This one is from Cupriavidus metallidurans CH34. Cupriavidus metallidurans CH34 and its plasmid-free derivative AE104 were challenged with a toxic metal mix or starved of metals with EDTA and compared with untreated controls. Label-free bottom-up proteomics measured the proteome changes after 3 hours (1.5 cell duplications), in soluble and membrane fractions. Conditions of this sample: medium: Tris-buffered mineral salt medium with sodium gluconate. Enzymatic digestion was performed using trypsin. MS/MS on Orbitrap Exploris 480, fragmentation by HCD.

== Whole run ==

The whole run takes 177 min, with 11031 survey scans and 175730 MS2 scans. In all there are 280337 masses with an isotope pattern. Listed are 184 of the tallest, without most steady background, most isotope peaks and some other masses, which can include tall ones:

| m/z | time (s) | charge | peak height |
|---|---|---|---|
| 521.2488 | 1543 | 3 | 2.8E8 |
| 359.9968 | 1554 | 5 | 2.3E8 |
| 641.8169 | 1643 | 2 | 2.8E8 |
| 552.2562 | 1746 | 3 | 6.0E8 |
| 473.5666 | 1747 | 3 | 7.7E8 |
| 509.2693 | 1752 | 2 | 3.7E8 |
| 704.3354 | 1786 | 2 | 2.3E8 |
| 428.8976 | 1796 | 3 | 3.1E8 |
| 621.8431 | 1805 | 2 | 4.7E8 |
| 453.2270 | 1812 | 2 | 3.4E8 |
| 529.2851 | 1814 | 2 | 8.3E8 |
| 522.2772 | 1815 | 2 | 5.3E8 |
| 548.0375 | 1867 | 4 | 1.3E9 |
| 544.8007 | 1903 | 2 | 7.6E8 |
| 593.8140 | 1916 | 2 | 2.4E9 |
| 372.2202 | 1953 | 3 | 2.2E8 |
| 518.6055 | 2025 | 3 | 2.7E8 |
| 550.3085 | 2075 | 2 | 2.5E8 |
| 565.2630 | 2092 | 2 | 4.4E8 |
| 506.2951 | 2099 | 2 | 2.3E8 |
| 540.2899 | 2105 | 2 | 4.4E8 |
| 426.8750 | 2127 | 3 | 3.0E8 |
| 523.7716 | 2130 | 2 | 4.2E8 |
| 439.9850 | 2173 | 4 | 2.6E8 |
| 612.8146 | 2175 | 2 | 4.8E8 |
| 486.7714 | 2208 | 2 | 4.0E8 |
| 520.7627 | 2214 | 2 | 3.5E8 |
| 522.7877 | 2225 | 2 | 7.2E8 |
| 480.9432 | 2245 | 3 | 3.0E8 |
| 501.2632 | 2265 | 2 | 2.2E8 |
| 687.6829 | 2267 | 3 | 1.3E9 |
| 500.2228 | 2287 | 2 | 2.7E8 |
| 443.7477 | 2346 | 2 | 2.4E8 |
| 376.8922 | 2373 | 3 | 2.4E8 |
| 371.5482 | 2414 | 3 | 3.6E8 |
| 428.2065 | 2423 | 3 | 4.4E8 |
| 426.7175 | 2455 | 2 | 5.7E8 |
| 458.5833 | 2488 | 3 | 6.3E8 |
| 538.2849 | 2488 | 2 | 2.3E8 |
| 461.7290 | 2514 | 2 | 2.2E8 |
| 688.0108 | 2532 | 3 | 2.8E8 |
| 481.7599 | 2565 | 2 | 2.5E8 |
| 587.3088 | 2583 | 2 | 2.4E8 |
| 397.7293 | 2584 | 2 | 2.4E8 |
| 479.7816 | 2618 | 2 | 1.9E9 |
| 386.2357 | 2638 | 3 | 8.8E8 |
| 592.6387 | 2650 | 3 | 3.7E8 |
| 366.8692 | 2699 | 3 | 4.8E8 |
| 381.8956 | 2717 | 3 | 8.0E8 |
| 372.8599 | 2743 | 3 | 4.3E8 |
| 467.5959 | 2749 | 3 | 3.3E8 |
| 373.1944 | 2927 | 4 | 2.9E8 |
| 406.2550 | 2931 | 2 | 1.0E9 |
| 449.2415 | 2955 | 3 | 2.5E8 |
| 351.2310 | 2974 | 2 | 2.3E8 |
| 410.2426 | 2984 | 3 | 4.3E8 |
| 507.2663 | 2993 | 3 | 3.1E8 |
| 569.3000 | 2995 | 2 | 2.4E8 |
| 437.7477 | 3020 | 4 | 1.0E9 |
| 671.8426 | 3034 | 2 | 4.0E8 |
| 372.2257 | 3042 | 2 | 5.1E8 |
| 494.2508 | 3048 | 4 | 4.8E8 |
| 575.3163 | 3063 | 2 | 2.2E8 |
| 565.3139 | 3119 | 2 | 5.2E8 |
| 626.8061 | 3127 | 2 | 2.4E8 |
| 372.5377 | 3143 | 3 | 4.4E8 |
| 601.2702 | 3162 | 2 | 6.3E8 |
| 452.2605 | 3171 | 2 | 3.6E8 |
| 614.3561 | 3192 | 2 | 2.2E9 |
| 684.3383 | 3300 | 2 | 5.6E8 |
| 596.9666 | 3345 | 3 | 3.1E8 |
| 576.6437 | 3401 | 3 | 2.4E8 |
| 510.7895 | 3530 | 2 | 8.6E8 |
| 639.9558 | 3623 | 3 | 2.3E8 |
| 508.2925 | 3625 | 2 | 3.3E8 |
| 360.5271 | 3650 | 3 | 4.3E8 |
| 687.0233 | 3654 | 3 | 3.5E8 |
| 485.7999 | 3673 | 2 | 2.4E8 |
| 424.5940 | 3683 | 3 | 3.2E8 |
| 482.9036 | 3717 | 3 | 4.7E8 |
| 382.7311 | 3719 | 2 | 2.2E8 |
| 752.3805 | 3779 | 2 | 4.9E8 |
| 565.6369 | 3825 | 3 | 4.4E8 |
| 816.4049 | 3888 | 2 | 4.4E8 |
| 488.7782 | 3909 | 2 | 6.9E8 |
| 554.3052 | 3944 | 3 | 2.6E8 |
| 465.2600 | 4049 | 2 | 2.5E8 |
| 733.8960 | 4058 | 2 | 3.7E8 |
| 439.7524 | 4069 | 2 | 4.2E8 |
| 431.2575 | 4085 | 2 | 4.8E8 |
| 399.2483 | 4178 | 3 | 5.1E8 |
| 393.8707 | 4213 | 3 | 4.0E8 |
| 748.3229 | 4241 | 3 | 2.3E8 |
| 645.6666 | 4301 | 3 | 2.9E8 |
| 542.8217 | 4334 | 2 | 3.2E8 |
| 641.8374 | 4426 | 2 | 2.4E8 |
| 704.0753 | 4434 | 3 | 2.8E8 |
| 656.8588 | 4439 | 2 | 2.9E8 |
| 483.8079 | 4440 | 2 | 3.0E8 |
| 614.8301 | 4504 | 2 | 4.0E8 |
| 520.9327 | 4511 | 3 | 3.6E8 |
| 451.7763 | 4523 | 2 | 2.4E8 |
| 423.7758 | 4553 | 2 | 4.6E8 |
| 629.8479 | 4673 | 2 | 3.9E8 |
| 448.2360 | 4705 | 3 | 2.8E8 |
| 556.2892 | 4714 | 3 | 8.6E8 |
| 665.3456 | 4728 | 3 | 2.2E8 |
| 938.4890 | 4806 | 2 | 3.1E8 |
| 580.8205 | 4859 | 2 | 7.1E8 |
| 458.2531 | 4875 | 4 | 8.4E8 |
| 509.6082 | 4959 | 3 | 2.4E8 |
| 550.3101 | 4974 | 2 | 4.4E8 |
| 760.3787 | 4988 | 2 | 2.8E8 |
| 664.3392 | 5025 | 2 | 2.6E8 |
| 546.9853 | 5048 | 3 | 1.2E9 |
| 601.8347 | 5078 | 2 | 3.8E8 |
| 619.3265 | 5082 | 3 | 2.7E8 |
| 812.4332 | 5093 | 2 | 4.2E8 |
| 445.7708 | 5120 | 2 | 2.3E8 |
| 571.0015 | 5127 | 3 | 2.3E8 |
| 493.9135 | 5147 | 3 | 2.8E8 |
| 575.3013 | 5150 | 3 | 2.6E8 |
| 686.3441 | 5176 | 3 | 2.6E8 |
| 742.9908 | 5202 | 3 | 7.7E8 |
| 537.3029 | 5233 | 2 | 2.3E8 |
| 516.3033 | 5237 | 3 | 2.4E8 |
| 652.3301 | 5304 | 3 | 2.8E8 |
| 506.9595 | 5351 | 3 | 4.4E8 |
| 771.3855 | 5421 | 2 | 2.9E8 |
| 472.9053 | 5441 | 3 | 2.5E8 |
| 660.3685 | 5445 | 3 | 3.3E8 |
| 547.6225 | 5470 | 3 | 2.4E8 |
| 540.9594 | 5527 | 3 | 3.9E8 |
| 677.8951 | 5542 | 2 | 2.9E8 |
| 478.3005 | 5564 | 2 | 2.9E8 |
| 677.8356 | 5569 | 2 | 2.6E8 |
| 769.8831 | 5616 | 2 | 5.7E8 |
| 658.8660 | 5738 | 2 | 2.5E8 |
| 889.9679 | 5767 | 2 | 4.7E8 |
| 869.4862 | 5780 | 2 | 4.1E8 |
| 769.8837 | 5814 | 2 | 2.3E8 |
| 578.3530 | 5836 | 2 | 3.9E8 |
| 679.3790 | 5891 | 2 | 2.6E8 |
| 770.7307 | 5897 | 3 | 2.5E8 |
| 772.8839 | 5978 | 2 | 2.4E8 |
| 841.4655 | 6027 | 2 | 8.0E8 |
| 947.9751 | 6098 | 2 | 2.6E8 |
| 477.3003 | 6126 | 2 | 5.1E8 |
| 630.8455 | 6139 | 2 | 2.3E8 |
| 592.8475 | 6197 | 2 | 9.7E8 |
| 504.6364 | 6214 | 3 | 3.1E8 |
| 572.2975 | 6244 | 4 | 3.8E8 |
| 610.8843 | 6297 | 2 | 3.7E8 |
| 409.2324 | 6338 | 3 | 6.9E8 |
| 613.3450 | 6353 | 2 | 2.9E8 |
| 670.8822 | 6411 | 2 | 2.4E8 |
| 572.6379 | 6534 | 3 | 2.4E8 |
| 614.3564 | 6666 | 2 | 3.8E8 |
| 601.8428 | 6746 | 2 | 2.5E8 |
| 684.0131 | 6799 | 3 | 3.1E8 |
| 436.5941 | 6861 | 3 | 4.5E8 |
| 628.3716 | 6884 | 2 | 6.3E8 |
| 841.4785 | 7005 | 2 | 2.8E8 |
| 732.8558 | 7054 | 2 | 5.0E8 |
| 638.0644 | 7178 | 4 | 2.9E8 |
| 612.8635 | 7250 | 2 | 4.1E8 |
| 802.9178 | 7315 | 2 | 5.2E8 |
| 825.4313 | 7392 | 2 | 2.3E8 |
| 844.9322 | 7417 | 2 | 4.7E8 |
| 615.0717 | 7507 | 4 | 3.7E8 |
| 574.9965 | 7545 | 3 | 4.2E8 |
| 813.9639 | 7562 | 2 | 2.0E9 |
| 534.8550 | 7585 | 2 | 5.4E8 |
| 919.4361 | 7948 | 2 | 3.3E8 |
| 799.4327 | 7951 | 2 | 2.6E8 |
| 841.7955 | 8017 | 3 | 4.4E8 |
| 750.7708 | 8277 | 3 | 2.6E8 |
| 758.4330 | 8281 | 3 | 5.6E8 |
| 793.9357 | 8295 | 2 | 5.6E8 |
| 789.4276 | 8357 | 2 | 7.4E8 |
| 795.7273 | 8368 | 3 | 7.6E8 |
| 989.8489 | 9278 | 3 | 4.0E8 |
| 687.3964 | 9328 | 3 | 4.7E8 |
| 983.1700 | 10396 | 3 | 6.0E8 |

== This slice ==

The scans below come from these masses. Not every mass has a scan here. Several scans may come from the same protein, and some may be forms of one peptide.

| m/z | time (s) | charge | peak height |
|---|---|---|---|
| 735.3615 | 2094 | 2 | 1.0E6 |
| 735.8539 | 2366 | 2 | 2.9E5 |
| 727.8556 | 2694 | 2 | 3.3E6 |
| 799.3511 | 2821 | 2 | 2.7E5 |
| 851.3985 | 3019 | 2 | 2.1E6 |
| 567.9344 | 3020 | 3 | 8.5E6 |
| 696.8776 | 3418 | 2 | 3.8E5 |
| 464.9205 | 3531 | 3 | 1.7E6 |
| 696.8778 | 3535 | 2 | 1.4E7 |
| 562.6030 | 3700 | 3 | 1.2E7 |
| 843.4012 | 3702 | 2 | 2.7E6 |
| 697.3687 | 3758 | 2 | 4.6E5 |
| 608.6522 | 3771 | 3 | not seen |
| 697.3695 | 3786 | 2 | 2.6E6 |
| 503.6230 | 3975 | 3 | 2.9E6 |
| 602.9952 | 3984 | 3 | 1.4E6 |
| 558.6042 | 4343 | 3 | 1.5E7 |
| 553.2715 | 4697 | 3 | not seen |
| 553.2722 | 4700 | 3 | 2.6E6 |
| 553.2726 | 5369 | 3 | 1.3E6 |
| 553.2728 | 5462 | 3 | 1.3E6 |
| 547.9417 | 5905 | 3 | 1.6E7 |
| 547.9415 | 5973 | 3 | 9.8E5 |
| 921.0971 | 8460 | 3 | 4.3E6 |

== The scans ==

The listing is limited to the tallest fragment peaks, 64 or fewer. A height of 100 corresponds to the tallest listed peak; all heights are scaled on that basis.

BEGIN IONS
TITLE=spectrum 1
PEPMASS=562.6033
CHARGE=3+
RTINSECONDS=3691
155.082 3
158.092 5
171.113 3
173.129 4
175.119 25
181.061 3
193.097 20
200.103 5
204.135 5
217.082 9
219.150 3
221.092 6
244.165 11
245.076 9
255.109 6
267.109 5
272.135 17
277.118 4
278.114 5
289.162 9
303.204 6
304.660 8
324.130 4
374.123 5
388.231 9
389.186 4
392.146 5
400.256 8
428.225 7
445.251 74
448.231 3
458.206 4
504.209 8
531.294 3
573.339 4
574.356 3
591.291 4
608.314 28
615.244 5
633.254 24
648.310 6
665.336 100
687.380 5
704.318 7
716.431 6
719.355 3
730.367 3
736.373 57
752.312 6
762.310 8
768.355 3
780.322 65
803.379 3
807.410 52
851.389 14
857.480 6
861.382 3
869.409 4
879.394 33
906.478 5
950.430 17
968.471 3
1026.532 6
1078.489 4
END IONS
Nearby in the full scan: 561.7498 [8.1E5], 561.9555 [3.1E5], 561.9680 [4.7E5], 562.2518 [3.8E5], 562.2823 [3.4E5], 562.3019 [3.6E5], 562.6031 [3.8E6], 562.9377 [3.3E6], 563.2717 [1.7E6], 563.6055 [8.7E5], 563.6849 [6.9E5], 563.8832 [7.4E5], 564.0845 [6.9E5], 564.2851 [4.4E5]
Peak identities: 665.336 is y6, 445.251 is y4, 780.322 is b6, 736.373 is y7, 807.410 is y8, 879.394 is b7, 608.314 is y5, 175.119 is y1, 633.254 is b5, 193.097 is internal-GY-CO, 950.430 is b8, 272.135 is y2-NH3, 245.076 is internal-ED, 217.082 is internal-ED-CO, 289.162 is y2, 388.231 is y3, 762.310 is b6-H2O, 504.209 is b4, 304.660 is y5^2, 428.225 is y4-NH3, 221.092 is internal-GY, 648.310 is y6-NH3, 615.244 is b5-H2O, 158.092 is y1-NH3, 278.114 is internal-GYG, 392.146 is internal-DEF, 906.478 is y9, 200.103 is internal-AAG, 389.186 is b3, 277.118 is internal-EF, 591.291 is y5-NH3, 1078.489 is b10, 861.382 is b7-H2O, 171.113 is internal-VA
First choice: KMEDEFVAAGYGVNR (firm, 99%)
From: ABC-type tungstate transport system, permease component (Rmet_0895, Q1LPZ5)

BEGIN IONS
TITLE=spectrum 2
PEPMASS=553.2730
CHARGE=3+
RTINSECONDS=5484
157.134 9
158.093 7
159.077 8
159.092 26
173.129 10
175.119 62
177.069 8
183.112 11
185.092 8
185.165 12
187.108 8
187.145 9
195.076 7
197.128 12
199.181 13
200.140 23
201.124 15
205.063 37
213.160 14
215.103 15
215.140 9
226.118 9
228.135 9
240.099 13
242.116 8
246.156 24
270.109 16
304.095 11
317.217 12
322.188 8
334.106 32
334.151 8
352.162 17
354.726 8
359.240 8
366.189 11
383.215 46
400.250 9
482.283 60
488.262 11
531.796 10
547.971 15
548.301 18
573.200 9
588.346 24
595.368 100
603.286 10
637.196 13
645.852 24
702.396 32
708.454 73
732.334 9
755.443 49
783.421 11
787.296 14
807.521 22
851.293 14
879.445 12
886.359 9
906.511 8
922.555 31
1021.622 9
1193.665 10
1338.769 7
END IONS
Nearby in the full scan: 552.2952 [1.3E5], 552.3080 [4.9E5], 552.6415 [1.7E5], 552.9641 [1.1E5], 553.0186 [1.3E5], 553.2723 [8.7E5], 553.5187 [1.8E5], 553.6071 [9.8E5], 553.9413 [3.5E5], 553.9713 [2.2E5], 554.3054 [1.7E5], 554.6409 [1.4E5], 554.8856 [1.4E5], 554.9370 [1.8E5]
Peak identities: 595.368 is y5, 708.454 is y6, 175.119 is y1, 482.283 is y4, 383.215 is y3, 205.063 is b2, 334.106 is b3, 922.555 is y8, 246.156 is y2, 807.521 is y7, 270.109 is b3-CH4SO, 215.103 is internal-DV, 787.296 is b8-CH4SO, 213.160 is internal-VL, 851.293 is b8, 637.196 is b6, 185.165 is internal-VL-CO, 366.189 is y3-NH3, 304.095 is internal-MGD, 1193.665 is y11, 573.200 is b6-CH4SO, 1021.622 is y9, 886.359 is b9-CH4SO, 187.108 is internal-DV-CO, 177.069 is a2, 354.726 is y6^2, 158.093 is y1-NH3
First choice: M(ox)GEMGDVDVLLVHAR (firm, 98%)
From: ABC-type tungstate transport system, permease component (Rmet_0895, Q1LPZ5)

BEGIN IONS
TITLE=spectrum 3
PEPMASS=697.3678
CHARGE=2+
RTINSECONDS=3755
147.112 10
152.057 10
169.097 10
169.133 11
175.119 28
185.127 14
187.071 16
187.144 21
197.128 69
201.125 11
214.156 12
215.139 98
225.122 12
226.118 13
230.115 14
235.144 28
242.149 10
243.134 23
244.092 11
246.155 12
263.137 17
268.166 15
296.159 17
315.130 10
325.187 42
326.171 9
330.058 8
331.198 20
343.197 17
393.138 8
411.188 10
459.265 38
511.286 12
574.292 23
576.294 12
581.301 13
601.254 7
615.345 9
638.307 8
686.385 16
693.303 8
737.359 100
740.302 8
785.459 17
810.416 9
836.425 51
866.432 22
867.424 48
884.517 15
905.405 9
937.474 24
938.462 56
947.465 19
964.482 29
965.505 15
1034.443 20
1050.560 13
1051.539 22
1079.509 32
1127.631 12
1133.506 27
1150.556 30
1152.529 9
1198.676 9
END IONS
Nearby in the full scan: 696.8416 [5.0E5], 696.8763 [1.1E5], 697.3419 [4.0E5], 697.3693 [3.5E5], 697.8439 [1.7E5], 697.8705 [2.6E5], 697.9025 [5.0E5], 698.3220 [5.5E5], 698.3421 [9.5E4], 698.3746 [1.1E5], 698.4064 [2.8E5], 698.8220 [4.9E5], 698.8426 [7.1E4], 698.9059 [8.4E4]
Peak identities: 215.139 is b2, 197.128 is b2-H2O, 938.462 is y9, 867.424 is y8, 325.187 is b3-H2O, 1051.539 is y10, 187.144 is a2, 343.197 is b3, 581.301 is y11-H2O^2, 576.294 is y5, 242.149 is internal-LAG, 147.112 is y1, 326.171 is b3-NH3
First choice: LTQLAGSFN(deam)SQVK (fair, 75%); or LTQLAGSFNSQ(deam)VK (speculative, 15%)
Same sequence; the site is what is uncertain.
From: Phosphocarrier protein (HPr) (ptsH, Q1LRU5)

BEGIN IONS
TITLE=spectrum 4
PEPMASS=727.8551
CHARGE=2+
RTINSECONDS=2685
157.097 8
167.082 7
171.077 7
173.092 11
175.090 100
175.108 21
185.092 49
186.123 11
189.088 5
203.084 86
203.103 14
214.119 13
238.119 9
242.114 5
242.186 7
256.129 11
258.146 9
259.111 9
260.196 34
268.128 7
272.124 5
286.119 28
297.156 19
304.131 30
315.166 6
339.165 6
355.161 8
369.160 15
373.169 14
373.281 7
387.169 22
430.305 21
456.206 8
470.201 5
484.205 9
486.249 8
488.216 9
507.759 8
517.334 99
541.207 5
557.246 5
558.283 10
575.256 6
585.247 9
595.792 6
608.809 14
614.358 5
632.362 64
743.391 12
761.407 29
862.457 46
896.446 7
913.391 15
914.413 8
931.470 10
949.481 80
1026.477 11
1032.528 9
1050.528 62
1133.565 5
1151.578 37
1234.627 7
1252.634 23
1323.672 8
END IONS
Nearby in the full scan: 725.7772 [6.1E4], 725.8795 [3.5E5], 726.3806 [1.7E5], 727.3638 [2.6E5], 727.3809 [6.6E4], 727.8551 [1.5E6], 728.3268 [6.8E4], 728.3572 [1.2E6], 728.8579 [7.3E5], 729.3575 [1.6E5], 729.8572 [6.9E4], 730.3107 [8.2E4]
Peak identities: 175.090 is a2, 517.334 is y5, 203.084 is b2, 949.481 is y9, 632.362 is y6, 1050.528 is y10, 185.092 is internal-TT-H2O, 862.457 is y8, 1151.578 is y11, 260.196 is y2, 304.131 is b3, 761.407 is y7, 286.119 is b3-H2O, 1252.634 is y12, 387.169 is b4-H2O, 430.305 is y4, 175.108 is internal-TT-CO, 203.103 is internal-TT, 373.169 is internal-N(deam)SGL, 743.391 is y7-H2O, 173.092 is internal-AT, 931.470 is y9-H2O, 1032.528 is y10-H2O, 488.216 is b5-H2O, 258.146 is internal-SGL, 1323.672 is y13, 373.281 is y3, 171.077 is internal-TS-H2O, 1234.627 is y12-H2O, 242.186 is y2-H2O, 575.256 is b6-H2O, 189.088 is internal-TS, 1133.565 is y11-H2O, 614.358 is y6-H2O
First choice: MATTTSTEN(deam)SGLLK (firm, 99%)
From: ABC-type tungstate transport system, permease component (Rmet_0895, Q1LPZ5)

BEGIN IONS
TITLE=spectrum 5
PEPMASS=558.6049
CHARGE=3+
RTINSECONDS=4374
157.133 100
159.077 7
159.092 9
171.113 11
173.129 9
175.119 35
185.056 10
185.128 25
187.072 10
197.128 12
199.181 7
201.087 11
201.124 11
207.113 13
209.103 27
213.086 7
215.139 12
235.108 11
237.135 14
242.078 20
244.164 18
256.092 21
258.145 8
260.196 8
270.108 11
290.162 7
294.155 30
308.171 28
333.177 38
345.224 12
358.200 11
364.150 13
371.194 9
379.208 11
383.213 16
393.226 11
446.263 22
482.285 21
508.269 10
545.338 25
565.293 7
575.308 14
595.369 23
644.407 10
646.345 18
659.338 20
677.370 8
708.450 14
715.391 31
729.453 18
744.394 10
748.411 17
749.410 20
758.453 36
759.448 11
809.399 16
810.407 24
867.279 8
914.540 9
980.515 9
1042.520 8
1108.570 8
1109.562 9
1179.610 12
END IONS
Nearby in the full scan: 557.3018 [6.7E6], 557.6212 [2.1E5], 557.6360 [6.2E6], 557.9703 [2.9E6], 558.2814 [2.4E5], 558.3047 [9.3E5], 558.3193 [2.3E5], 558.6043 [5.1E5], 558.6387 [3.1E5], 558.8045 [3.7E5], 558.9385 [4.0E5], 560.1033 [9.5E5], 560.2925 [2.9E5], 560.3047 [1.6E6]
Against scan 2, the neutral mass is about 16.00 Da heavier. The peaks in common include that scan's y1, y3, y4, y5 and y6. Moved by the same mass: scan 2's b8 to 867.279.
Peak identities: 175.119 is y1, 595.369 is y5, 482.285 is y4, 383.213 is y3, 708.450 is y6, 270.108 is b3-CH4SO, 867.279 is b8
First choice: M(ox)GEM(ox)GDVDVLLVHAR (good, 90%)
From: ABC-type tungstate transport system, permease component (Rmet_0895, Q1LPZ5)

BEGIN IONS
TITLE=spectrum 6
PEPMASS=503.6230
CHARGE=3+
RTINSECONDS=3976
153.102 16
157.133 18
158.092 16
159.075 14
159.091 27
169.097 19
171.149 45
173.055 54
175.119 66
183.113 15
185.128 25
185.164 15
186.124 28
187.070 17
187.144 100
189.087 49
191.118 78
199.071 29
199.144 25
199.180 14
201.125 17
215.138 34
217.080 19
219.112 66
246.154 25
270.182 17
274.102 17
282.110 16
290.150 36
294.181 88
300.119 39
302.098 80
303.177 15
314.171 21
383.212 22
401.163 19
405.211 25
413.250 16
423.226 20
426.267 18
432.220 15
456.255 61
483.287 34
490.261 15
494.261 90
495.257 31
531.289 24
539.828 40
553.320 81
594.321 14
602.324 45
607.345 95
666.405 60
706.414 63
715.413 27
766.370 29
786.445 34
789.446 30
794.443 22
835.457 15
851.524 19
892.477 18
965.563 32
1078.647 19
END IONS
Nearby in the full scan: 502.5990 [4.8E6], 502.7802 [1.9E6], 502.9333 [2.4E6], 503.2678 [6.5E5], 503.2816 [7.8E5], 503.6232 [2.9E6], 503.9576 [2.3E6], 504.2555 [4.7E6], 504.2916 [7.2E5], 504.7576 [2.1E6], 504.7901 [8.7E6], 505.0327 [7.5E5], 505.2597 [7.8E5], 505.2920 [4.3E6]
Peak identities: 553.320 is y5, 175.119 is y1, 666.405 is y6, 189.087 is a2, 539.828 is y9^2, 300.119 is b3-H2O, 483.287 is y8^2, 965.563 is y8, 199.071 is b2-H2O, 246.154 is y2, 383.212 is y3, 217.080 is b2, 851.524 is y7, 1078.647 is y9, 426.267 is y7^2, 413.250 is internal-INK(cam), 158.092 is y1-NH3
First choice: DTTIINK(cam)LGLHAR (fair, 75%); or other (speculative, 25%)
From: Phosphocarrier protein (HPr) (ptsH, Q1LRU5), if the peptide is right

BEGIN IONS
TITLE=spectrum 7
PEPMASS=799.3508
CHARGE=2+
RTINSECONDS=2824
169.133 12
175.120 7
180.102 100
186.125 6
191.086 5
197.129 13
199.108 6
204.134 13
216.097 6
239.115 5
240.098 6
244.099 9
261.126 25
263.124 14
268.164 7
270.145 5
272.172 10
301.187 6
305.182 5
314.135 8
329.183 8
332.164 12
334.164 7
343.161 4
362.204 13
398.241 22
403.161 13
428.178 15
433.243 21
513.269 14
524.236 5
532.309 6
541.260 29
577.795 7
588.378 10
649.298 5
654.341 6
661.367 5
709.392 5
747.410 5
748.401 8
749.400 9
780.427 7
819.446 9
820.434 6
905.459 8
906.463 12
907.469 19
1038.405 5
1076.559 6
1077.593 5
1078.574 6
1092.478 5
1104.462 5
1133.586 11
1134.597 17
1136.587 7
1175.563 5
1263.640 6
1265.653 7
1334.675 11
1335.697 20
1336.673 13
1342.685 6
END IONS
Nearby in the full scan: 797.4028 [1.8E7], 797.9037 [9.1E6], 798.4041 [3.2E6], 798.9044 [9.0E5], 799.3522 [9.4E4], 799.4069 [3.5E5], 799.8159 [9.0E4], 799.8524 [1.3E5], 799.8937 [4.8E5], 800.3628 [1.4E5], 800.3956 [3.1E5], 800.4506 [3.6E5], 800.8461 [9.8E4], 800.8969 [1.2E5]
Peak identities: 398.241 is y4, 204.134 is y2, 301.187 is y3, 186.125 is y2-H2O, 1092.478 is y10, 343.161 is b3
First choice: VDQYGNESFC(cam)PPGK (good, 90%)
From: Lipoprotein Vir-repressed protein (Rmet_6724, D3DYD3)

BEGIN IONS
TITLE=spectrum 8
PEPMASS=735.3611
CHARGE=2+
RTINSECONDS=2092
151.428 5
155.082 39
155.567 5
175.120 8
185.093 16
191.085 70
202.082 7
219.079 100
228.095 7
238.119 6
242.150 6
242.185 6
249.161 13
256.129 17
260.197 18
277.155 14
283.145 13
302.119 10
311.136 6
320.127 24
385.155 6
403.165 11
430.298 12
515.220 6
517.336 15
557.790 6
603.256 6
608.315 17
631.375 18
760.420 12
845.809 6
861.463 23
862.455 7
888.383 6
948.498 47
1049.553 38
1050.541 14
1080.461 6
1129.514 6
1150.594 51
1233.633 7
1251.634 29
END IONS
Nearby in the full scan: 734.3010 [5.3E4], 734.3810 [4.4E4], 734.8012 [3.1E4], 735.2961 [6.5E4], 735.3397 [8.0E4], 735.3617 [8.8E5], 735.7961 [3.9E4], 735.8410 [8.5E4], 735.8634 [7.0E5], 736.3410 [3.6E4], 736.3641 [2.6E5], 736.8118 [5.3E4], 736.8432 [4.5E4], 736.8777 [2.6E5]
Relative to scan 4, the neutral mass is about 15.01 Da heavier. The peaks in common include that scan's y2, y4 and y5.
Peak identities: 219.079 is b2, 191.085 is a2, 1150.594 is y11, 948.498 is y9, 155.082 is b2-CH4SO, 1049.553 is y10, 1251.634 is y12, 320.127 is b3, 861.463 is y8, 631.375 is y6, 260.197 is y2, 256.129 is b3-CH4SO, 517.336 is y5, 760.420 is y7, 430.298 is y4, 403.165 is b4-H2O, 302.119 is b3-H2O, 1233.633 is y12-H2O, 202.082 is internal-NS, 242.185 is y2-H2O
First choice: M(ox)ATTTSTENSGLLK (firm, 99%)
From: ABC-type tungstate transport system, permease component (Rmet_0895, Q1LPZ5)

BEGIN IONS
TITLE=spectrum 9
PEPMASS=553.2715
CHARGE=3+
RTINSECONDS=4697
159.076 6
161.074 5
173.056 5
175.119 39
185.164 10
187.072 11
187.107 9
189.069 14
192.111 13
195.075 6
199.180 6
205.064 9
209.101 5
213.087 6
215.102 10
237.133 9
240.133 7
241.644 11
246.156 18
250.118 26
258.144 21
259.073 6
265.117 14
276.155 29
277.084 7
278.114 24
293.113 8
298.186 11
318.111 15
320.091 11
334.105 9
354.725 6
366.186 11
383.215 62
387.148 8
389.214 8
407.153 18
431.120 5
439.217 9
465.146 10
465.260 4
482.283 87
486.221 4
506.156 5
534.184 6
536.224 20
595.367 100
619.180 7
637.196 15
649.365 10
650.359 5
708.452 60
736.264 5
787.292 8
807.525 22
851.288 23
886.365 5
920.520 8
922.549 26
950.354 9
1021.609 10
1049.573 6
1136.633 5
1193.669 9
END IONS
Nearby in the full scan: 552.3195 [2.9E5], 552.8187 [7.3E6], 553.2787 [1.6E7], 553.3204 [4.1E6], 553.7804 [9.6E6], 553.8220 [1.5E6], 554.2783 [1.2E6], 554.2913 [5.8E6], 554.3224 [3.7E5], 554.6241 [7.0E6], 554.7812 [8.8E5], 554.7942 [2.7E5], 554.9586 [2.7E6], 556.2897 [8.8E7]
Same precursor as scan 2, but 13 min earlier. The peaks in common include scan 2's y4, y5, y6, y6^2, y7, y8, y9 and y11.
Peak identities: 595.367 is y5, 482.283 is y4, 383.215 is y3, 708.452 is y6, 175.119 is y1, 922.549 is y8, 851.288 is b8, 807.525 is y7, 246.156 is y2, 637.196 is b6, 318.111 is internal-GEM, 189.069 is internal-MG, 192.111 is y3^2, 187.072 is internal-GE, 366.186 is y3-NH3, 241.644 is y4^2, 298.186 is y5^2, 215.102 is internal-DV, 465.146 is b4, 1021.609 is y9, 237.133 is internal-VH, 334.105 is b3, 205.064 is b2, 187.107 is internal-DV-CO, 950.354 is b9, 1193.669 is y11, 787.292 is b8-CH4SO, 387.148 is internal-GDVD, 619.180 is b6-H2O, 354.725 is y6^2, 159.076 is internal-GE-CO, 886.365 is b9-CH4SO, 173.056 is internal-GD, 209.101 is internal-HA, 736.264 is b7, 161.074 is internal-MG-CO, 1136.633 is y10, 465.260 is y4-NH3
First choice: M(ox)GEMGDVDVLLVHAR (fair, 65%); or MGEM(ox)GDVDVLLVHAR (speculative, 35%)
Same sequence; the site is what is uncertain.
From: ABC-type tungstate transport system, permease component (Rmet_0895, Q1LPZ5)

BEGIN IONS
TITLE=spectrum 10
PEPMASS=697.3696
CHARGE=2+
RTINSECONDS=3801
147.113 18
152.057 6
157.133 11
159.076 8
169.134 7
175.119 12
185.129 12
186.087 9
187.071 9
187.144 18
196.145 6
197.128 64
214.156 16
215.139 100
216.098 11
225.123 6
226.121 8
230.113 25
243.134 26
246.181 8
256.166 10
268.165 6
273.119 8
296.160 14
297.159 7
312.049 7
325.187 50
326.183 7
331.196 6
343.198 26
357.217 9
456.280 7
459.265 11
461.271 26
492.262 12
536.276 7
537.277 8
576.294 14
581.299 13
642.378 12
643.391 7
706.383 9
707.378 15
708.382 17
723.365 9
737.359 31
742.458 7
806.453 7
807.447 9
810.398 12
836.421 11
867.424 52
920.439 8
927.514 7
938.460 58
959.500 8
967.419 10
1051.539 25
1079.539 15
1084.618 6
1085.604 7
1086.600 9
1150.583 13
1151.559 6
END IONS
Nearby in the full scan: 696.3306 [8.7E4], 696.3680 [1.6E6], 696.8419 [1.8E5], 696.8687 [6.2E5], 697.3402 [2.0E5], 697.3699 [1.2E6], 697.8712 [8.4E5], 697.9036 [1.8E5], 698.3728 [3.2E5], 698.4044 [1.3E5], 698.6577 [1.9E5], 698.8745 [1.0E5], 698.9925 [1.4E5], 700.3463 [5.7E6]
Peak identities: 215.139 is b2, 197.128 is b2-H2O, 938.460 is y9, 867.424 is y8, 325.187 is b3-H2O, 461.271 is y4, 343.198 is b3, 230.113 is internal-TQ, 1051.539 is y10, 147.113 is y1, 187.144 is a2, 576.294 is y5, 581.299 is y11-H2O^2, 185.129 is internal-LA, 810.398 is y7, 157.133 is internal-LA-CO, 216.098 is internal-SQ, 723.365 is y6, 357.217 is y3-NH3, 920.439 is y9-H2O, 246.181 is y2, 456.280 is b4
First choice: LTQLAGSFN(deam)SQVK (firm, 99%)
From: Phosphocarrier protein (HPr) (ptsH, Q1LRU5)

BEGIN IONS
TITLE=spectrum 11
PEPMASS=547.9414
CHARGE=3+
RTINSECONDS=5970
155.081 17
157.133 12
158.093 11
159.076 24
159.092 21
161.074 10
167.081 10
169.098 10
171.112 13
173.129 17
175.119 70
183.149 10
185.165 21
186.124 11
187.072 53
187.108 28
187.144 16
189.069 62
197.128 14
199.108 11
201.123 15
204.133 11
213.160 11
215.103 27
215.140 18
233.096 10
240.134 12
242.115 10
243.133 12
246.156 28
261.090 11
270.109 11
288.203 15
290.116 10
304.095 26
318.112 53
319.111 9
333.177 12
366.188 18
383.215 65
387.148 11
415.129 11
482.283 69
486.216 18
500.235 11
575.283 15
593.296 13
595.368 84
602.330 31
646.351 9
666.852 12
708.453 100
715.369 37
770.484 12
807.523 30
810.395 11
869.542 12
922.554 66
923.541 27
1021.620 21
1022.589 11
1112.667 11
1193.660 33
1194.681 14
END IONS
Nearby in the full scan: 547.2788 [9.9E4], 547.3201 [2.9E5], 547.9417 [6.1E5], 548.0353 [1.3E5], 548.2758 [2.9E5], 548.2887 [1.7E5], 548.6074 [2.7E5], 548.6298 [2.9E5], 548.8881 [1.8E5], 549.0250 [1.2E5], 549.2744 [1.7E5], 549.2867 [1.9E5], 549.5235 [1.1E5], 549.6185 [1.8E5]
Compared with scan 2, this peptide measures about 15.99 Da lighter. Shared peaks include scan 2's y3, y4, y5, y6, y7, y8, y9 and y11. Shifted by that mass: scan 2's b2 to 189.069, b3 to 318.112.
Peak identities: 708.453 is y6, 595.368 is y5, 175.119 is y1, 482.283 is y4, 922.554 is y8, 383.215 is y3, 189.069 is b2, 187.072 is internal-GE, 318.112 is b3, 1193.660 is y11, 807.523 is y7, 246.156 is y2, 187.108 is internal-DV-CO, 215.103 is internal-DV, 304.095 is internal-MGD, 159.076 is internal-GE-CO, 185.165 is internal-VL-CO, 1021.620 is y9, 366.188 is y3-NH3, 387.148 is internal-GDVD, 158.093 is y1-NH3, 213.160 is internal-VL, 261.090 is internal-EM, 161.074 is a2, 290.116 is a3, 233.096 is internal-EM-CO
First choice: MGEMGDVDVLLVHAR (firm, 99%)
From: ABC-type tungstate transport system, permease component (Rmet_0895, Q1LPZ5)

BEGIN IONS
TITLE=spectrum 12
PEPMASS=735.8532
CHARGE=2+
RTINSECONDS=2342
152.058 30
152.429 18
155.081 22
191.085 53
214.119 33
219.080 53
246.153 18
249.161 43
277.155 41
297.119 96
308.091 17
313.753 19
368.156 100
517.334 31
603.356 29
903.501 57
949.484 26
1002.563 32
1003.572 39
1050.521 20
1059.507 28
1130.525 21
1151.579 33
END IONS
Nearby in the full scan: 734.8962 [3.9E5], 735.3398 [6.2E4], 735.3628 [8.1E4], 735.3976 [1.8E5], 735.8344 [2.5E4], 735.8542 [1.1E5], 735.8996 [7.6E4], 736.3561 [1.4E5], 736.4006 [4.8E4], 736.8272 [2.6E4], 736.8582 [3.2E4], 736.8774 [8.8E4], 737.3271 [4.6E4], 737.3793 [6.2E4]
Relative to scan 8, this peptide measures about 0.98 Da heavier. The peaks in common include that scan's b2 and y5. Shifted by that mass: that scan's y9 to 949.484, y11 to 1151.579.
Peak identities: 219.080 is b2, 191.085 is a2, 1151.579 is y11, 517.334 is y5, 949.484 is y9, 155.081 is b2-CH4SO
First choice: M(ox)ATTTSTEN(deam)SGLLK (good, 85%); or other (speculative, 15%)
From: ABC-type tungstate transport system, permease component (Rmet_0895, Q1LPZ5)

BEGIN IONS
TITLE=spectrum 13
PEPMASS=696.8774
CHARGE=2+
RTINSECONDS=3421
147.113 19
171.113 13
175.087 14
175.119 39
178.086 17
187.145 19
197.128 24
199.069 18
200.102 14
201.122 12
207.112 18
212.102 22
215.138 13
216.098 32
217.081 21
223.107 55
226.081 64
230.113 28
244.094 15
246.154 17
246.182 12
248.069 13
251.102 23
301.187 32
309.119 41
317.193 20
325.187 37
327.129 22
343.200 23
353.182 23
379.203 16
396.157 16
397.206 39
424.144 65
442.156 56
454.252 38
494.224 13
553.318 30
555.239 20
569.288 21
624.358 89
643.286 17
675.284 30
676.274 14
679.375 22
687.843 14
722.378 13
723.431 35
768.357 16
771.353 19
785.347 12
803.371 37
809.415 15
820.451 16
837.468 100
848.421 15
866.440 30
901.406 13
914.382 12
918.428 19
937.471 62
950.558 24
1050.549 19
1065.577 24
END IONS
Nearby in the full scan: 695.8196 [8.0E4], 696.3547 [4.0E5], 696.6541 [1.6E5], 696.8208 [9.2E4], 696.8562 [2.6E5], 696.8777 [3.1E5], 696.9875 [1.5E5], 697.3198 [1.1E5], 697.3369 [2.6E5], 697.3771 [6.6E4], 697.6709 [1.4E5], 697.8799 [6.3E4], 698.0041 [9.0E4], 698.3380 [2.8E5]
Against scan 10, the neutral mass is about 0.98 Da lighter. Recurring here: that scan's b2, b3, y1 and y2. Shifted by that mass: scan 10's y6 to 722.378, y7 to 809.415, y8 to 866.440, y9 to 937.471, y10 to 1050.549.
Peak identities: 937.471 is y9, 325.187 is b3-H2O, 866.440 is y8, 197.128 is b2-H2O, 343.200 is b3, 353.182 is y6-NH3^2, 147.113 is y1, 187.145 is a2, 1050.549 is y10, 809.415 is y7, 848.421 is y8-H2O, 215.138 is b2, 722.378 is y6, 246.182 is y2
First choice: LTQLAGSFNSQVK (firm, 99%)
From: Phosphocarrier protein (HPr) (ptsH, Q1LRU5)

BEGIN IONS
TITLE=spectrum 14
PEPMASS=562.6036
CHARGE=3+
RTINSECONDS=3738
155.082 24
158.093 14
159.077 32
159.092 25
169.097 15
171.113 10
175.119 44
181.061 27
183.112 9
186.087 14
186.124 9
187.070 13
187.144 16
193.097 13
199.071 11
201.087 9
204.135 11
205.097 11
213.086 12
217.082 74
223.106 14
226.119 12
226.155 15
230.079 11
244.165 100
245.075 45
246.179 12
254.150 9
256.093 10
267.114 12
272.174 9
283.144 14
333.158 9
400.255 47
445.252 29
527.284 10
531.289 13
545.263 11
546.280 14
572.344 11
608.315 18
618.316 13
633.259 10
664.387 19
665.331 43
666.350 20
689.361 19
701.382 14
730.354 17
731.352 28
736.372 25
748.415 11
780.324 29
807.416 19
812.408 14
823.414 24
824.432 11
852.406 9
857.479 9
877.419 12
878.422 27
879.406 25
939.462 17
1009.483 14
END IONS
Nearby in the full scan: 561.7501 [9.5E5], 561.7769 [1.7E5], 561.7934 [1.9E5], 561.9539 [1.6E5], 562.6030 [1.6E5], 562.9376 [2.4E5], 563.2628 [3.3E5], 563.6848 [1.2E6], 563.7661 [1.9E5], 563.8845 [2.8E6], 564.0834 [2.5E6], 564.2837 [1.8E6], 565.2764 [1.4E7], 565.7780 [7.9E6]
The same precursor as scan 1. The peaks in common include that scan's b6, b7, y1, y4, y5, y6, y7 and y8.
Peak identities: 175.119 is y1, 665.331 is y6, 780.324 is b6, 445.252 is y4, 736.372 is y7, 879.406 is b7, 807.416 is y8, 608.315 is y5, 158.093 is y1-NH3, 527.284 is y10^2, 633.259 is b5
First choice: KMEDEFVAAGYGVNR (firm, 99%)
From: ABC-type tungstate transport system, permease component (Rmet_0895, Q1LPZ5)

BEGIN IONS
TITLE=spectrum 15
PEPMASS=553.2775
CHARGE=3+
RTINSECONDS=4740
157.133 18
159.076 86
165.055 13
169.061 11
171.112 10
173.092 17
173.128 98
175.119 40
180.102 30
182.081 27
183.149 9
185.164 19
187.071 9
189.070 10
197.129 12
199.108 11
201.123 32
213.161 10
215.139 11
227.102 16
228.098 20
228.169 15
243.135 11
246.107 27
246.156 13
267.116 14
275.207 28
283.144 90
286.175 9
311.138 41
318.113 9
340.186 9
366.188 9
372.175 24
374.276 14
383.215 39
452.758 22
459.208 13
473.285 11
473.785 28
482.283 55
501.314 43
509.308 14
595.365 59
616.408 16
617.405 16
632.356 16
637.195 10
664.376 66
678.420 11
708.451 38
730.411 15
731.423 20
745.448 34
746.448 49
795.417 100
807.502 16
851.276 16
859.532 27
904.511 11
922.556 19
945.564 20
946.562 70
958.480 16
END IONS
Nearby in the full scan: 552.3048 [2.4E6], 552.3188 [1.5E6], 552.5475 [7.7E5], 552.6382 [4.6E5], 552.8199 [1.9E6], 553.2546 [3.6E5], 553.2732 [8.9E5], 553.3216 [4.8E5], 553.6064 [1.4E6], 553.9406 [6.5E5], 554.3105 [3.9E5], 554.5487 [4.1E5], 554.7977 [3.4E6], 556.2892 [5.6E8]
The same precursor as scan 2, but 12 min earlier. A modification may sit on another residue here, which would move the fragments between the two sites. The peaks in common include that scan's b6, y1, y2, y3, y4, y5, y6 and y8.
Peak identities: 595.365 is y5, 482.283 is y4, 175.119 is y1, 383.215 is y3, 708.451 is y6, 922.556 is y8, 246.156 is y2, 189.070 is b2, 637.195 is b6, 366.188 is y3-NH3, 318.113 is b3
First choice: MGEM(ox)GDVDVLLVHAR (good, 90%)
From: ABC-type tungstate transport system, permease component (Rmet_0895, Q1LPZ5)

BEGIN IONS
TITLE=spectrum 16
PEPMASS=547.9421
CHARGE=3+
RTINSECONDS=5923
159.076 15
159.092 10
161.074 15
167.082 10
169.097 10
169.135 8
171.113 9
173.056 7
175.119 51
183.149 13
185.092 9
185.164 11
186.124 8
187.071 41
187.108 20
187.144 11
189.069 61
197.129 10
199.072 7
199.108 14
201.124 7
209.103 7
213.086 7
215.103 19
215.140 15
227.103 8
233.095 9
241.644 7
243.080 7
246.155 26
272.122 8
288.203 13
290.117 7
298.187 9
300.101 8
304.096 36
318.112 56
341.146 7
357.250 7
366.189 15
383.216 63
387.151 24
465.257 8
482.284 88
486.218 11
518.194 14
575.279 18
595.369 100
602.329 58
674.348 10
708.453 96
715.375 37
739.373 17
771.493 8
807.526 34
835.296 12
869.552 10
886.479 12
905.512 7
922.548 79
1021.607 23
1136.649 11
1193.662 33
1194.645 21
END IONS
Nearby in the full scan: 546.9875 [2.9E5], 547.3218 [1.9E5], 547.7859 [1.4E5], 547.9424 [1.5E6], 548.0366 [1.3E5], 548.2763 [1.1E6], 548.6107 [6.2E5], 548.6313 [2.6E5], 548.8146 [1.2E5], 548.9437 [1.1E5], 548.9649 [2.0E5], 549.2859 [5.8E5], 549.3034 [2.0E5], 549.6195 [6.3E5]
The same precursor as scan 11. The peaks in common include scan 11's y3, y4, y5, y6, y7, y8, y9 and y11.
Peak identities: 595.369 is y5, 708.453 is y6, 482.284 is y4, 922.548 is y8, 383.216 is y3, 189.069 is b2, 318.112 is b3, 175.119 is y1, 187.071 is internal-GE, 304.096 is internal-MGD, 807.526 is y7, 1193.662 is y11, 246.155 is y2, 387.151 is internal-GDVD, 1021.607 is y9, 187.108 is internal-DV-CO, 215.103 is internal-DV, 161.074 is a2, 159.076 is internal-GE-CO, 366.189 is y3-NH3, 835.296 is b8, 1136.649 is y10, 298.187 is y5^2, 272.122 is internal-GDV, 300.101 is b3-H2O, 465.257 is y4-NH3, 173.056 is internal-GD, 241.644 is y4^2, 290.117 is a3, 905.512 is y8-NH3, 209.103 is internal-HA
First choice: MGEMGDVDVLLVHAR (firm, 99%)
From: ABC-type tungstate transport system, permease component (Rmet_0895, Q1LPZ5)

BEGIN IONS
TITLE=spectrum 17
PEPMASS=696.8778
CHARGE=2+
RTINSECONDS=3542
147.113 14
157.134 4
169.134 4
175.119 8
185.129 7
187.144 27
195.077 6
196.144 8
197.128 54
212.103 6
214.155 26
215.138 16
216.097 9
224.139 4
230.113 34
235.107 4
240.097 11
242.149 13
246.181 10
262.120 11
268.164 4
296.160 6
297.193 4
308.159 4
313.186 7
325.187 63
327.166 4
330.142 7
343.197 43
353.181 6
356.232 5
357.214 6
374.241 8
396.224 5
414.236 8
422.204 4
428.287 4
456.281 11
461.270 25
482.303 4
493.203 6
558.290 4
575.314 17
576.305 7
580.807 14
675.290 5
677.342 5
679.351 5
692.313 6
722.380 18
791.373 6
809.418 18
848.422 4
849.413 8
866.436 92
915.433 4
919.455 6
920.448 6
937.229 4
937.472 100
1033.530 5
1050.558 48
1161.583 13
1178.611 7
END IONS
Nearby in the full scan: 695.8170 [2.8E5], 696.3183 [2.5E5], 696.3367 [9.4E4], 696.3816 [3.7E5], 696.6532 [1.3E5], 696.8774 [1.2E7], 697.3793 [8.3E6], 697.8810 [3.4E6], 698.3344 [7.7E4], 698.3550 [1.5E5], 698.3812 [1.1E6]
Same precursor as scan 13, but 2 min later. Shared peaks include that scan's b3, y1, y2, y6, y7, y8, y9 and y10.
Peak identities: 937.472 is y9, 866.436 is y8, 325.187 is b3-H2O, 197.128 is b2-H2O, 1050.558 is y10, 343.197 is b3, 230.113 is internal-TQ, 187.144 is a2, 214.155 is internal-QL-CO, 461.270 is y4, 809.418 is y7, 722.380 is y6, 575.314 is y5, 215.138 is b2, 147.113 is y1, 580.807 is y11-H2O^2, 1161.583 is y11-NH3, 242.149 is internal-QL, 262.120 is internal-FN, 456.281 is b4, 246.181 is y2, 216.097 is internal-SQ, 374.241 is y3, 849.413 is y8-NH3, 414.236 is internal-TQLA, 185.129 is internal-LA, 313.186 is internal-QLA, 1178.611 is y11, 330.142 is internal-NSQ, 357.214 is y3-NH3, 920.448 is y9-NH3, 919.455 is y9-H2O, 353.181 is y6-NH3^2, 212.103 is internal-TQ-H2O, 1033.530 is y10-NH3, 848.422 is y8-H2O, 428.287 is a4, 235.107 is internal-SF, 558.290 is y5-NH3, 157.134 is internal-LA-CO
First choice: LTQLAGSFNSQVK (firm, 99%)
From: Phosphocarrier protein (HPr) (ptsH, Q1LRU5)

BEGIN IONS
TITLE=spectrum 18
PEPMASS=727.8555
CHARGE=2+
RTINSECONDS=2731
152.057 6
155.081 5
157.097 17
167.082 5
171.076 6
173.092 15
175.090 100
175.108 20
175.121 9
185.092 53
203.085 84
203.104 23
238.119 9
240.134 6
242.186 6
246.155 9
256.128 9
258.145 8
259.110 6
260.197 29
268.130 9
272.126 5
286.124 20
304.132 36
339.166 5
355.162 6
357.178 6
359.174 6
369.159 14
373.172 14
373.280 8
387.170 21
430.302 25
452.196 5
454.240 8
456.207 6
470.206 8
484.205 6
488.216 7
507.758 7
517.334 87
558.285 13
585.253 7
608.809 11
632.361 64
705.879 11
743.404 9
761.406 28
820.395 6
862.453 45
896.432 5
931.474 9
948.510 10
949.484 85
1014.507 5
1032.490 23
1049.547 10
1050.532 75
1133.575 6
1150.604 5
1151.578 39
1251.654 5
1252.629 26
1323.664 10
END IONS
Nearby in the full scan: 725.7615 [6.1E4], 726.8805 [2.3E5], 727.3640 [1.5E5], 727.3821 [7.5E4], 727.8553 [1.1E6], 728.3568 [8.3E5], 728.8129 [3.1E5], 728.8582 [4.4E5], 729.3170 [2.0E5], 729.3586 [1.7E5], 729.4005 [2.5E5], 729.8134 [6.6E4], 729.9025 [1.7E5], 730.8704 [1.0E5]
The same precursor as scan 4. The peaks in common include that scan's y6, y7, y8, y9, y10, y11, y12 and y13.
Peak identities: 175.090 is a2, 517.334 is y5, 949.484 is y9, 203.085 is b2, 1050.532 is y10, 632.361 is y6, 185.092 is internal-TT-H2O, 862.453 is y8, 1151.578 is y11, 304.132 is b3, 260.197 is y2, 761.406 is y7, 1252.629 is y12, 430.302 is y4, 203.104 is internal-TT, 387.170 is b4-H2O, 286.124 is b3-H2O, 175.108 is internal-TT-CO, 173.092 is internal-AT, 373.172 is internal-N(deam)SGL, 1323.664 is y13, 931.474 is y9-H2O, 258.145 is internal-SGL, 373.280 is y3, 488.216 is b5-H2O, 240.134 is internal-SGL-H2O, 1133.575 is y11-H2O, 242.186 is y2-H2O, 155.081 is internal-AT-H2O
First choice: MATTTSTEN(deam)SGLLK (firm, 99%)
From: ABC-type tungstate transport system, permease component (Rmet_0895, Q1LPZ5)

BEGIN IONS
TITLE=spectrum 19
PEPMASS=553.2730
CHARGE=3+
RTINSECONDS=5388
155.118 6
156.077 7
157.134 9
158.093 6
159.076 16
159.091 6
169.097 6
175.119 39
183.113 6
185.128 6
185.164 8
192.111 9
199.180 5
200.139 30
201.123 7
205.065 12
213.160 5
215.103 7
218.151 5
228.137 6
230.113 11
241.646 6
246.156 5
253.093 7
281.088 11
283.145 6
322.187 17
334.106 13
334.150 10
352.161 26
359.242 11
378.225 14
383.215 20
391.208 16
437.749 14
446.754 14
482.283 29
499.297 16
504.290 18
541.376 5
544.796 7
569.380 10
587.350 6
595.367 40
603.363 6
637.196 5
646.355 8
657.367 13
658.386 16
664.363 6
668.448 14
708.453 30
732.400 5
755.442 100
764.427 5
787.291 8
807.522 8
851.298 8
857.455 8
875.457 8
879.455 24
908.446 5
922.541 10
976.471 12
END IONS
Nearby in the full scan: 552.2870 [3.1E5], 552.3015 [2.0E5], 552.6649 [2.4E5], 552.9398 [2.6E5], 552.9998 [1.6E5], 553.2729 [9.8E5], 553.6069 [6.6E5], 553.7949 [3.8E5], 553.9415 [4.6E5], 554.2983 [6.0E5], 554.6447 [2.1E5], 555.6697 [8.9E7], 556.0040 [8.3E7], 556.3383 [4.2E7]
Same precursor as scan 2, but 2 min earlier. The peaks in common include that scan's y1, y2, y3, y4, y5, y6, y7 and y8.
Peak identities: 595.367 is y5, 175.119 is y1, 708.453 is y6, 482.283 is y4, 383.215 is y3, 334.106 is b3, 205.065 is b2, 922.541 is y8, 192.111 is y3^2, 851.298 is b8, 787.291 is b8-CH4SO, 807.522 is y7, 241.646 is y4^2, 158.093 is y1-NH3, 246.156 is y2, 637.196 is b6
First choice: M(ox)GEMGDVDVLLVHAR (firm, 98%)
From: ABC-type tungstate transport system, permease component (Rmet_0895, Q1LPZ5)

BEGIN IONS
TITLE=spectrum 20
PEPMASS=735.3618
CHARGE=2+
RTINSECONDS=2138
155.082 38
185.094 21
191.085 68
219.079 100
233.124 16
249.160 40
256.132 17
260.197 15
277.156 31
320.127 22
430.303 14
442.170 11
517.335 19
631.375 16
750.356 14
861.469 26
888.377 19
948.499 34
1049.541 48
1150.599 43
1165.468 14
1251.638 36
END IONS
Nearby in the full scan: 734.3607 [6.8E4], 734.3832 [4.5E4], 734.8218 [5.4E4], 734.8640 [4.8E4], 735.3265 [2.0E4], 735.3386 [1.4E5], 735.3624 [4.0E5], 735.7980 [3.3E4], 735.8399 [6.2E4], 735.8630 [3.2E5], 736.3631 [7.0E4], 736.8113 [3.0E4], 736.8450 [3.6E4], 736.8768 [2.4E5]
Same precursor as scan 8. The peaks in common include that scan's y4, y5, y6, y8, y9, y10, y11 and y12.
Peak identities: 219.079 is b2, 191.085 is a2, 1049.541 is y10, 1150.599 is y11, 155.082 is b2-CH4SO, 1251.638 is y12, 948.499 is y9, 861.469 is y8, 320.127 is b3, 517.335 is y5, 256.132 is b3-CH4SO, 631.375 is y6, 260.197 is y2, 430.303 is y4
First choice: M(ox)ATTTSTENSGLLK (firm, 99%)
From: ABC-type tungstate transport system, permease component (Rmet_0895, Q1LPZ5)

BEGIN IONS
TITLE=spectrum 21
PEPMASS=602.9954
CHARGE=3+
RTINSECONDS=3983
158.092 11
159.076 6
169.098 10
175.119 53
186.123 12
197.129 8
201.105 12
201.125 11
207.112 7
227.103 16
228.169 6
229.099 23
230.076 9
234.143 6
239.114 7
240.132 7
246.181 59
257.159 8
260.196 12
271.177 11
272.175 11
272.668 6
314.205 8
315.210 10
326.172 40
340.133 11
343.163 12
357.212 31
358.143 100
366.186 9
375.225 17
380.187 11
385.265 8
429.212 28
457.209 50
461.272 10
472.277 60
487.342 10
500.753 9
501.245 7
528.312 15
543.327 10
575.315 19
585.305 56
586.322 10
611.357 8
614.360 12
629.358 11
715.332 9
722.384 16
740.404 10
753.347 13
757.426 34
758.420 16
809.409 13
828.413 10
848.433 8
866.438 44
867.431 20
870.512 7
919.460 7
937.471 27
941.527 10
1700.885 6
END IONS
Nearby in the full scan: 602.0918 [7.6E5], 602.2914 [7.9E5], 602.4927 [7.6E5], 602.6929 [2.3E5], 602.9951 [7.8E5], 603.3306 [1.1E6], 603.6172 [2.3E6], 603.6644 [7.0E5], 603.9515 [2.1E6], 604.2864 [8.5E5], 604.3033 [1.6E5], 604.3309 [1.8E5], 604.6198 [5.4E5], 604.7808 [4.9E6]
Compared with scan 17, the neutral mass is about 414.22 Da heavier. Recurring here: scan 17's y2, y4, y5, y6, y7, y8 and y9. Moved by the same mass: scan 17's b2 to 629.358 (b6 here), b3 to 757.426 (b7 here), b4 to 870.512 (b8 here).
Peak identities: 246.181 is y2, 866.438 is y8, 757.426 is b7, 357.212 is y3-NH3, 429.212 is internal-NSQV, 937.471 is y9, 575.315 is y5, 722.384 is y6, 528.312 is b5, 809.409 is y7, 629.358 is b6, 461.272 is y4, 941.527 is b9, 740.404 is b7-NH3, 611.357 is b6-H2O, 848.433 is y8-H2O, 870.512 is b8, 919.460 is y9-H2O, 228.169 is y2-H2O, 159.076 is b2
First choice: ASAK(cam)LTQLAGSFNSQVK (fair, 70%); or other (speculative, 30%)
From: Phosphocarrier protein (HPr) (ptsH, Q1LRU5), if the peptide is right

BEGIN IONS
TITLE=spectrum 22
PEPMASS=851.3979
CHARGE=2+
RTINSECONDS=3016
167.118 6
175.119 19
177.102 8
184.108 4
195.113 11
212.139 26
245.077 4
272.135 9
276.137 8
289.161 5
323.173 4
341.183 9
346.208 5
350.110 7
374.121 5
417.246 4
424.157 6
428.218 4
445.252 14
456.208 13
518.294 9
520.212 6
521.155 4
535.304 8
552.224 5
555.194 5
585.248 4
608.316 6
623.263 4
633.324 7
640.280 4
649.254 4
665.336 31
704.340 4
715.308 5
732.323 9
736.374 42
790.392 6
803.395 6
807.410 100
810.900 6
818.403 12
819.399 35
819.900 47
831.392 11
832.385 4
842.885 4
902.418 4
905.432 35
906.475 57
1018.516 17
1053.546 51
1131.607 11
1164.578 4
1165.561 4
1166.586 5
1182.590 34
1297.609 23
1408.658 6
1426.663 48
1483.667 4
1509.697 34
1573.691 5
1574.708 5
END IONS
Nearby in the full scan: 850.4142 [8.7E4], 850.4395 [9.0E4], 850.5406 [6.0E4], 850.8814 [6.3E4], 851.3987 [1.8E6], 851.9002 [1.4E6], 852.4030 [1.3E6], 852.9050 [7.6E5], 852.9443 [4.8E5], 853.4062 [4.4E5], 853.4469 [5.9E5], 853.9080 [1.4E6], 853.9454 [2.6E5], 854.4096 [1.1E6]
Against scan 14, this peptide measures about 15.99 Da heavier. Shared peaks include that scan's y1, y4, y5, y6, y7 and y8. Shifted by that mass: scan 14's b5 to 649.254.
Peak identities: 807.410 is y8, 906.475 is y9, 1053.546 is y10, 1426.663 is y13, 819.900 is precursor-CH4SO^2+i, 736.374 is y7, 819.399 is precursor-CH4SO^2, 1182.590 is y11, 1509.697 is y14-CH4SO, 665.336 is y6, 212.139 is b2-CH4SO, 1297.609 is y12, 175.119 is y1, 445.252 is y4, 456.208 is b4-CH4SO, 831.392 is b7-CH4SO, 272.135 is y2-NH3, 341.183 is b3-CH4SO, 732.323 is b6-CH4SO, 276.137 is b2, 790.392 is y8-NH3, 1408.658 is y13-H2O, 608.316 is y5, 520.212 is b4, 1574.708 is y14+i, 289.161 is y2, 1573.691 is y14, 374.121 is internal-EDE, 428.218 is y4-NH3, 842.885 is precursor-NH3^2, 245.077 is internal-ED, 585.248 is b5-CH4SO, 1164.578 is y11-H2O, 521.155 is internal-M(ox)EDE, 649.254 is b5, 1165.561 is y11-NH3
First choice: KM(ox)EDEFVAAGYGVNR (firm, 99%)
From: ABC-type tungstate transport system, permease component (Rmet_0895, Q1LPZ5)

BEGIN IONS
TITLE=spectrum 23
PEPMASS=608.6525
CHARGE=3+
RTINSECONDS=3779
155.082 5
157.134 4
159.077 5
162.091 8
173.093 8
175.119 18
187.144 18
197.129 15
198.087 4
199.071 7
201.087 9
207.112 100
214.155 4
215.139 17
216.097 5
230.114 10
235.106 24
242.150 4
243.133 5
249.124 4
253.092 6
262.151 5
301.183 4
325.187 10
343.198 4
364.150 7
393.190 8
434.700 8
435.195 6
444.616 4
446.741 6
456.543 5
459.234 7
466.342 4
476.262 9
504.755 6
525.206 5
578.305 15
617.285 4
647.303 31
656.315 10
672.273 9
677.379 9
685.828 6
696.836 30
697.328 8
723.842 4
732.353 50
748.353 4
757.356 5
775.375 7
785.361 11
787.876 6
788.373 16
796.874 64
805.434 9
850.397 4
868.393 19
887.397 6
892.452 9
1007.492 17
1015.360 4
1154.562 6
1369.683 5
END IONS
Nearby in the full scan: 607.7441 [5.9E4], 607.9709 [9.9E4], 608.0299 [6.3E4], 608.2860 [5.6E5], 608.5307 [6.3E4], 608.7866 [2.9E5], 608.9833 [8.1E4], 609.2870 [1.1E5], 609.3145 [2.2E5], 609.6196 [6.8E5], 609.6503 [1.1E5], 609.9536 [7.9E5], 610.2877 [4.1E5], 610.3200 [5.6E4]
Relative to scan 17, this peptide measures about 431.19 Da heavier. Recurring here: that scan's b2 and b3. Moved by the same mass: scan 17's y1 to 578.305 (y4 here), y2 to 677.379 (y5 here), y3 to 805.434 (y6 here).
Peak identities: 187.144 is a2, 175.119 is y1, 215.139 is b2, 197.129 is b2-H2O, 578.305 is y4, 325.187 is b3-H2O, 805.434 is y6, 677.379 is y5, 393.190 is y3, 446.741 is y7^2, 262.151 is y2, 343.198 is b3
First choice: LTQLAGSFNSQVK(cam)MSR (fair, 75%); or other (speculative, 25%)
From: Phosphocarrier protein (HPr) (ptsH, Q1LRU5), if the peptide is right

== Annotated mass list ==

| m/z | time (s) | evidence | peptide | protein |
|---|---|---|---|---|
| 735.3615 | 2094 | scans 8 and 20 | M(ox)ATTTSTENSGLLK | ABC-type tungstate transport system, permease component (Q1LPZ5) |
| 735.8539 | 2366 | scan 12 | M(ox)ATTTSTEN(deam)SGLLK | ABC-type tungstate transport system, permease component (Q1LPZ5) |
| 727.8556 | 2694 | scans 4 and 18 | MATTTSTEN(deam)SGLLK | ABC-type tungstate transport system, permease component (Q1LPZ5) |
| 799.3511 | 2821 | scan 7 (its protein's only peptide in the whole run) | VDQYGNESFC(cam)PPGK | Lipoprotein Vir-repressed protein (D3DYD3) (rests on one peptide) |
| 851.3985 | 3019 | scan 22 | KM(ox)EDEFVAAGYGVNR | ABC-type tungstate transport system, permease component (Q1LPZ5) |
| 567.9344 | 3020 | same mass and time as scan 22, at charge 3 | KM(ox)EDEFVAAGYGVNR | ABC-type tungstate transport system, permease component (Q1LPZ5) |
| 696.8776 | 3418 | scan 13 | LTQLAGSFNSQVK | ptsH |
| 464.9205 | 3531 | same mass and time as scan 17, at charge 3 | LTQLAGSFNSQVK | ptsH |
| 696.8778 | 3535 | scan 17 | LTQLAGSFNSQVK | ptsH |
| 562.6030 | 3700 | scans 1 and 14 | KMEDEFVAAGYGVNR | ABC-type tungstate transport system, permease component (Q1LPZ5) |
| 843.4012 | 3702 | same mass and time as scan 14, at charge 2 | KMEDEFVAAGYGVNR | ABC-type tungstate transport system, permease component (Q1LPZ5) |
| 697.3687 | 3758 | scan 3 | LTQLAGSFN(deam)SQVK (site uncertain) | ptsH |
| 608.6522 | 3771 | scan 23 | LTQLAGSFNSQVK(cam)MSR (uncertain) | ptsH, if the peptide is right |
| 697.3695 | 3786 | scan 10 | LTQLAGSFN(deam)SQVK | ptsH |
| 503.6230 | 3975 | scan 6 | DTTIINK(cam)LGLHAR (uncertain) | ptsH, if the peptide is right |
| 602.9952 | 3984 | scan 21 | ASAK(cam)LTQLAGSFNSQVK (uncertain) | ptsH, if the peptide is right |
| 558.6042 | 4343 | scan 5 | M(ox)GEM(ox)GDVDVLLVHAR | ABC-type tungstate transport system, permease component (Q1LPZ5) |
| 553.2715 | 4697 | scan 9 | M(ox)GEMGDVDVLLVHAR (site uncertain) | ABC-type tungstate transport system, permease component (Q1LPZ5) |
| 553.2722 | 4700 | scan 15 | MGEM(ox)GDVDVLLVHAR | ABC-type tungstate transport system, permease component (Q1LPZ5) |
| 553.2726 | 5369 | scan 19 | M(ox)GEMGDVDVLLVHAR | ABC-type tungstate transport system, permease component (Q1LPZ5) |
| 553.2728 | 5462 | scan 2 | M(ox)GEMGDVDVLLVHAR | ABC-type tungstate transport system, permease component (Q1LPZ5) |
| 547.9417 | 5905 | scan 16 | MGEMGDVDVLLVHAR | ABC-type tungstate transport system, permease component (Q1LPZ5) |
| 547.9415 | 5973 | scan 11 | MGEMGDVDVLLVHAR | ABC-type tungstate transport system, permease component (Q1LPZ5) |
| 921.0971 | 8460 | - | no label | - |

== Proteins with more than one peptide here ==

- Scans 1, 2, 4, 5, 8, 9, 11, 12, 14, 15, 16, 18, 19, 20 and 22: 3 peptides of ABC-type tungstate transport system, permease component (Rmet_0895, Q1LPZ5). These scans cover residues 42-55 and 82-111 of its 284 residues.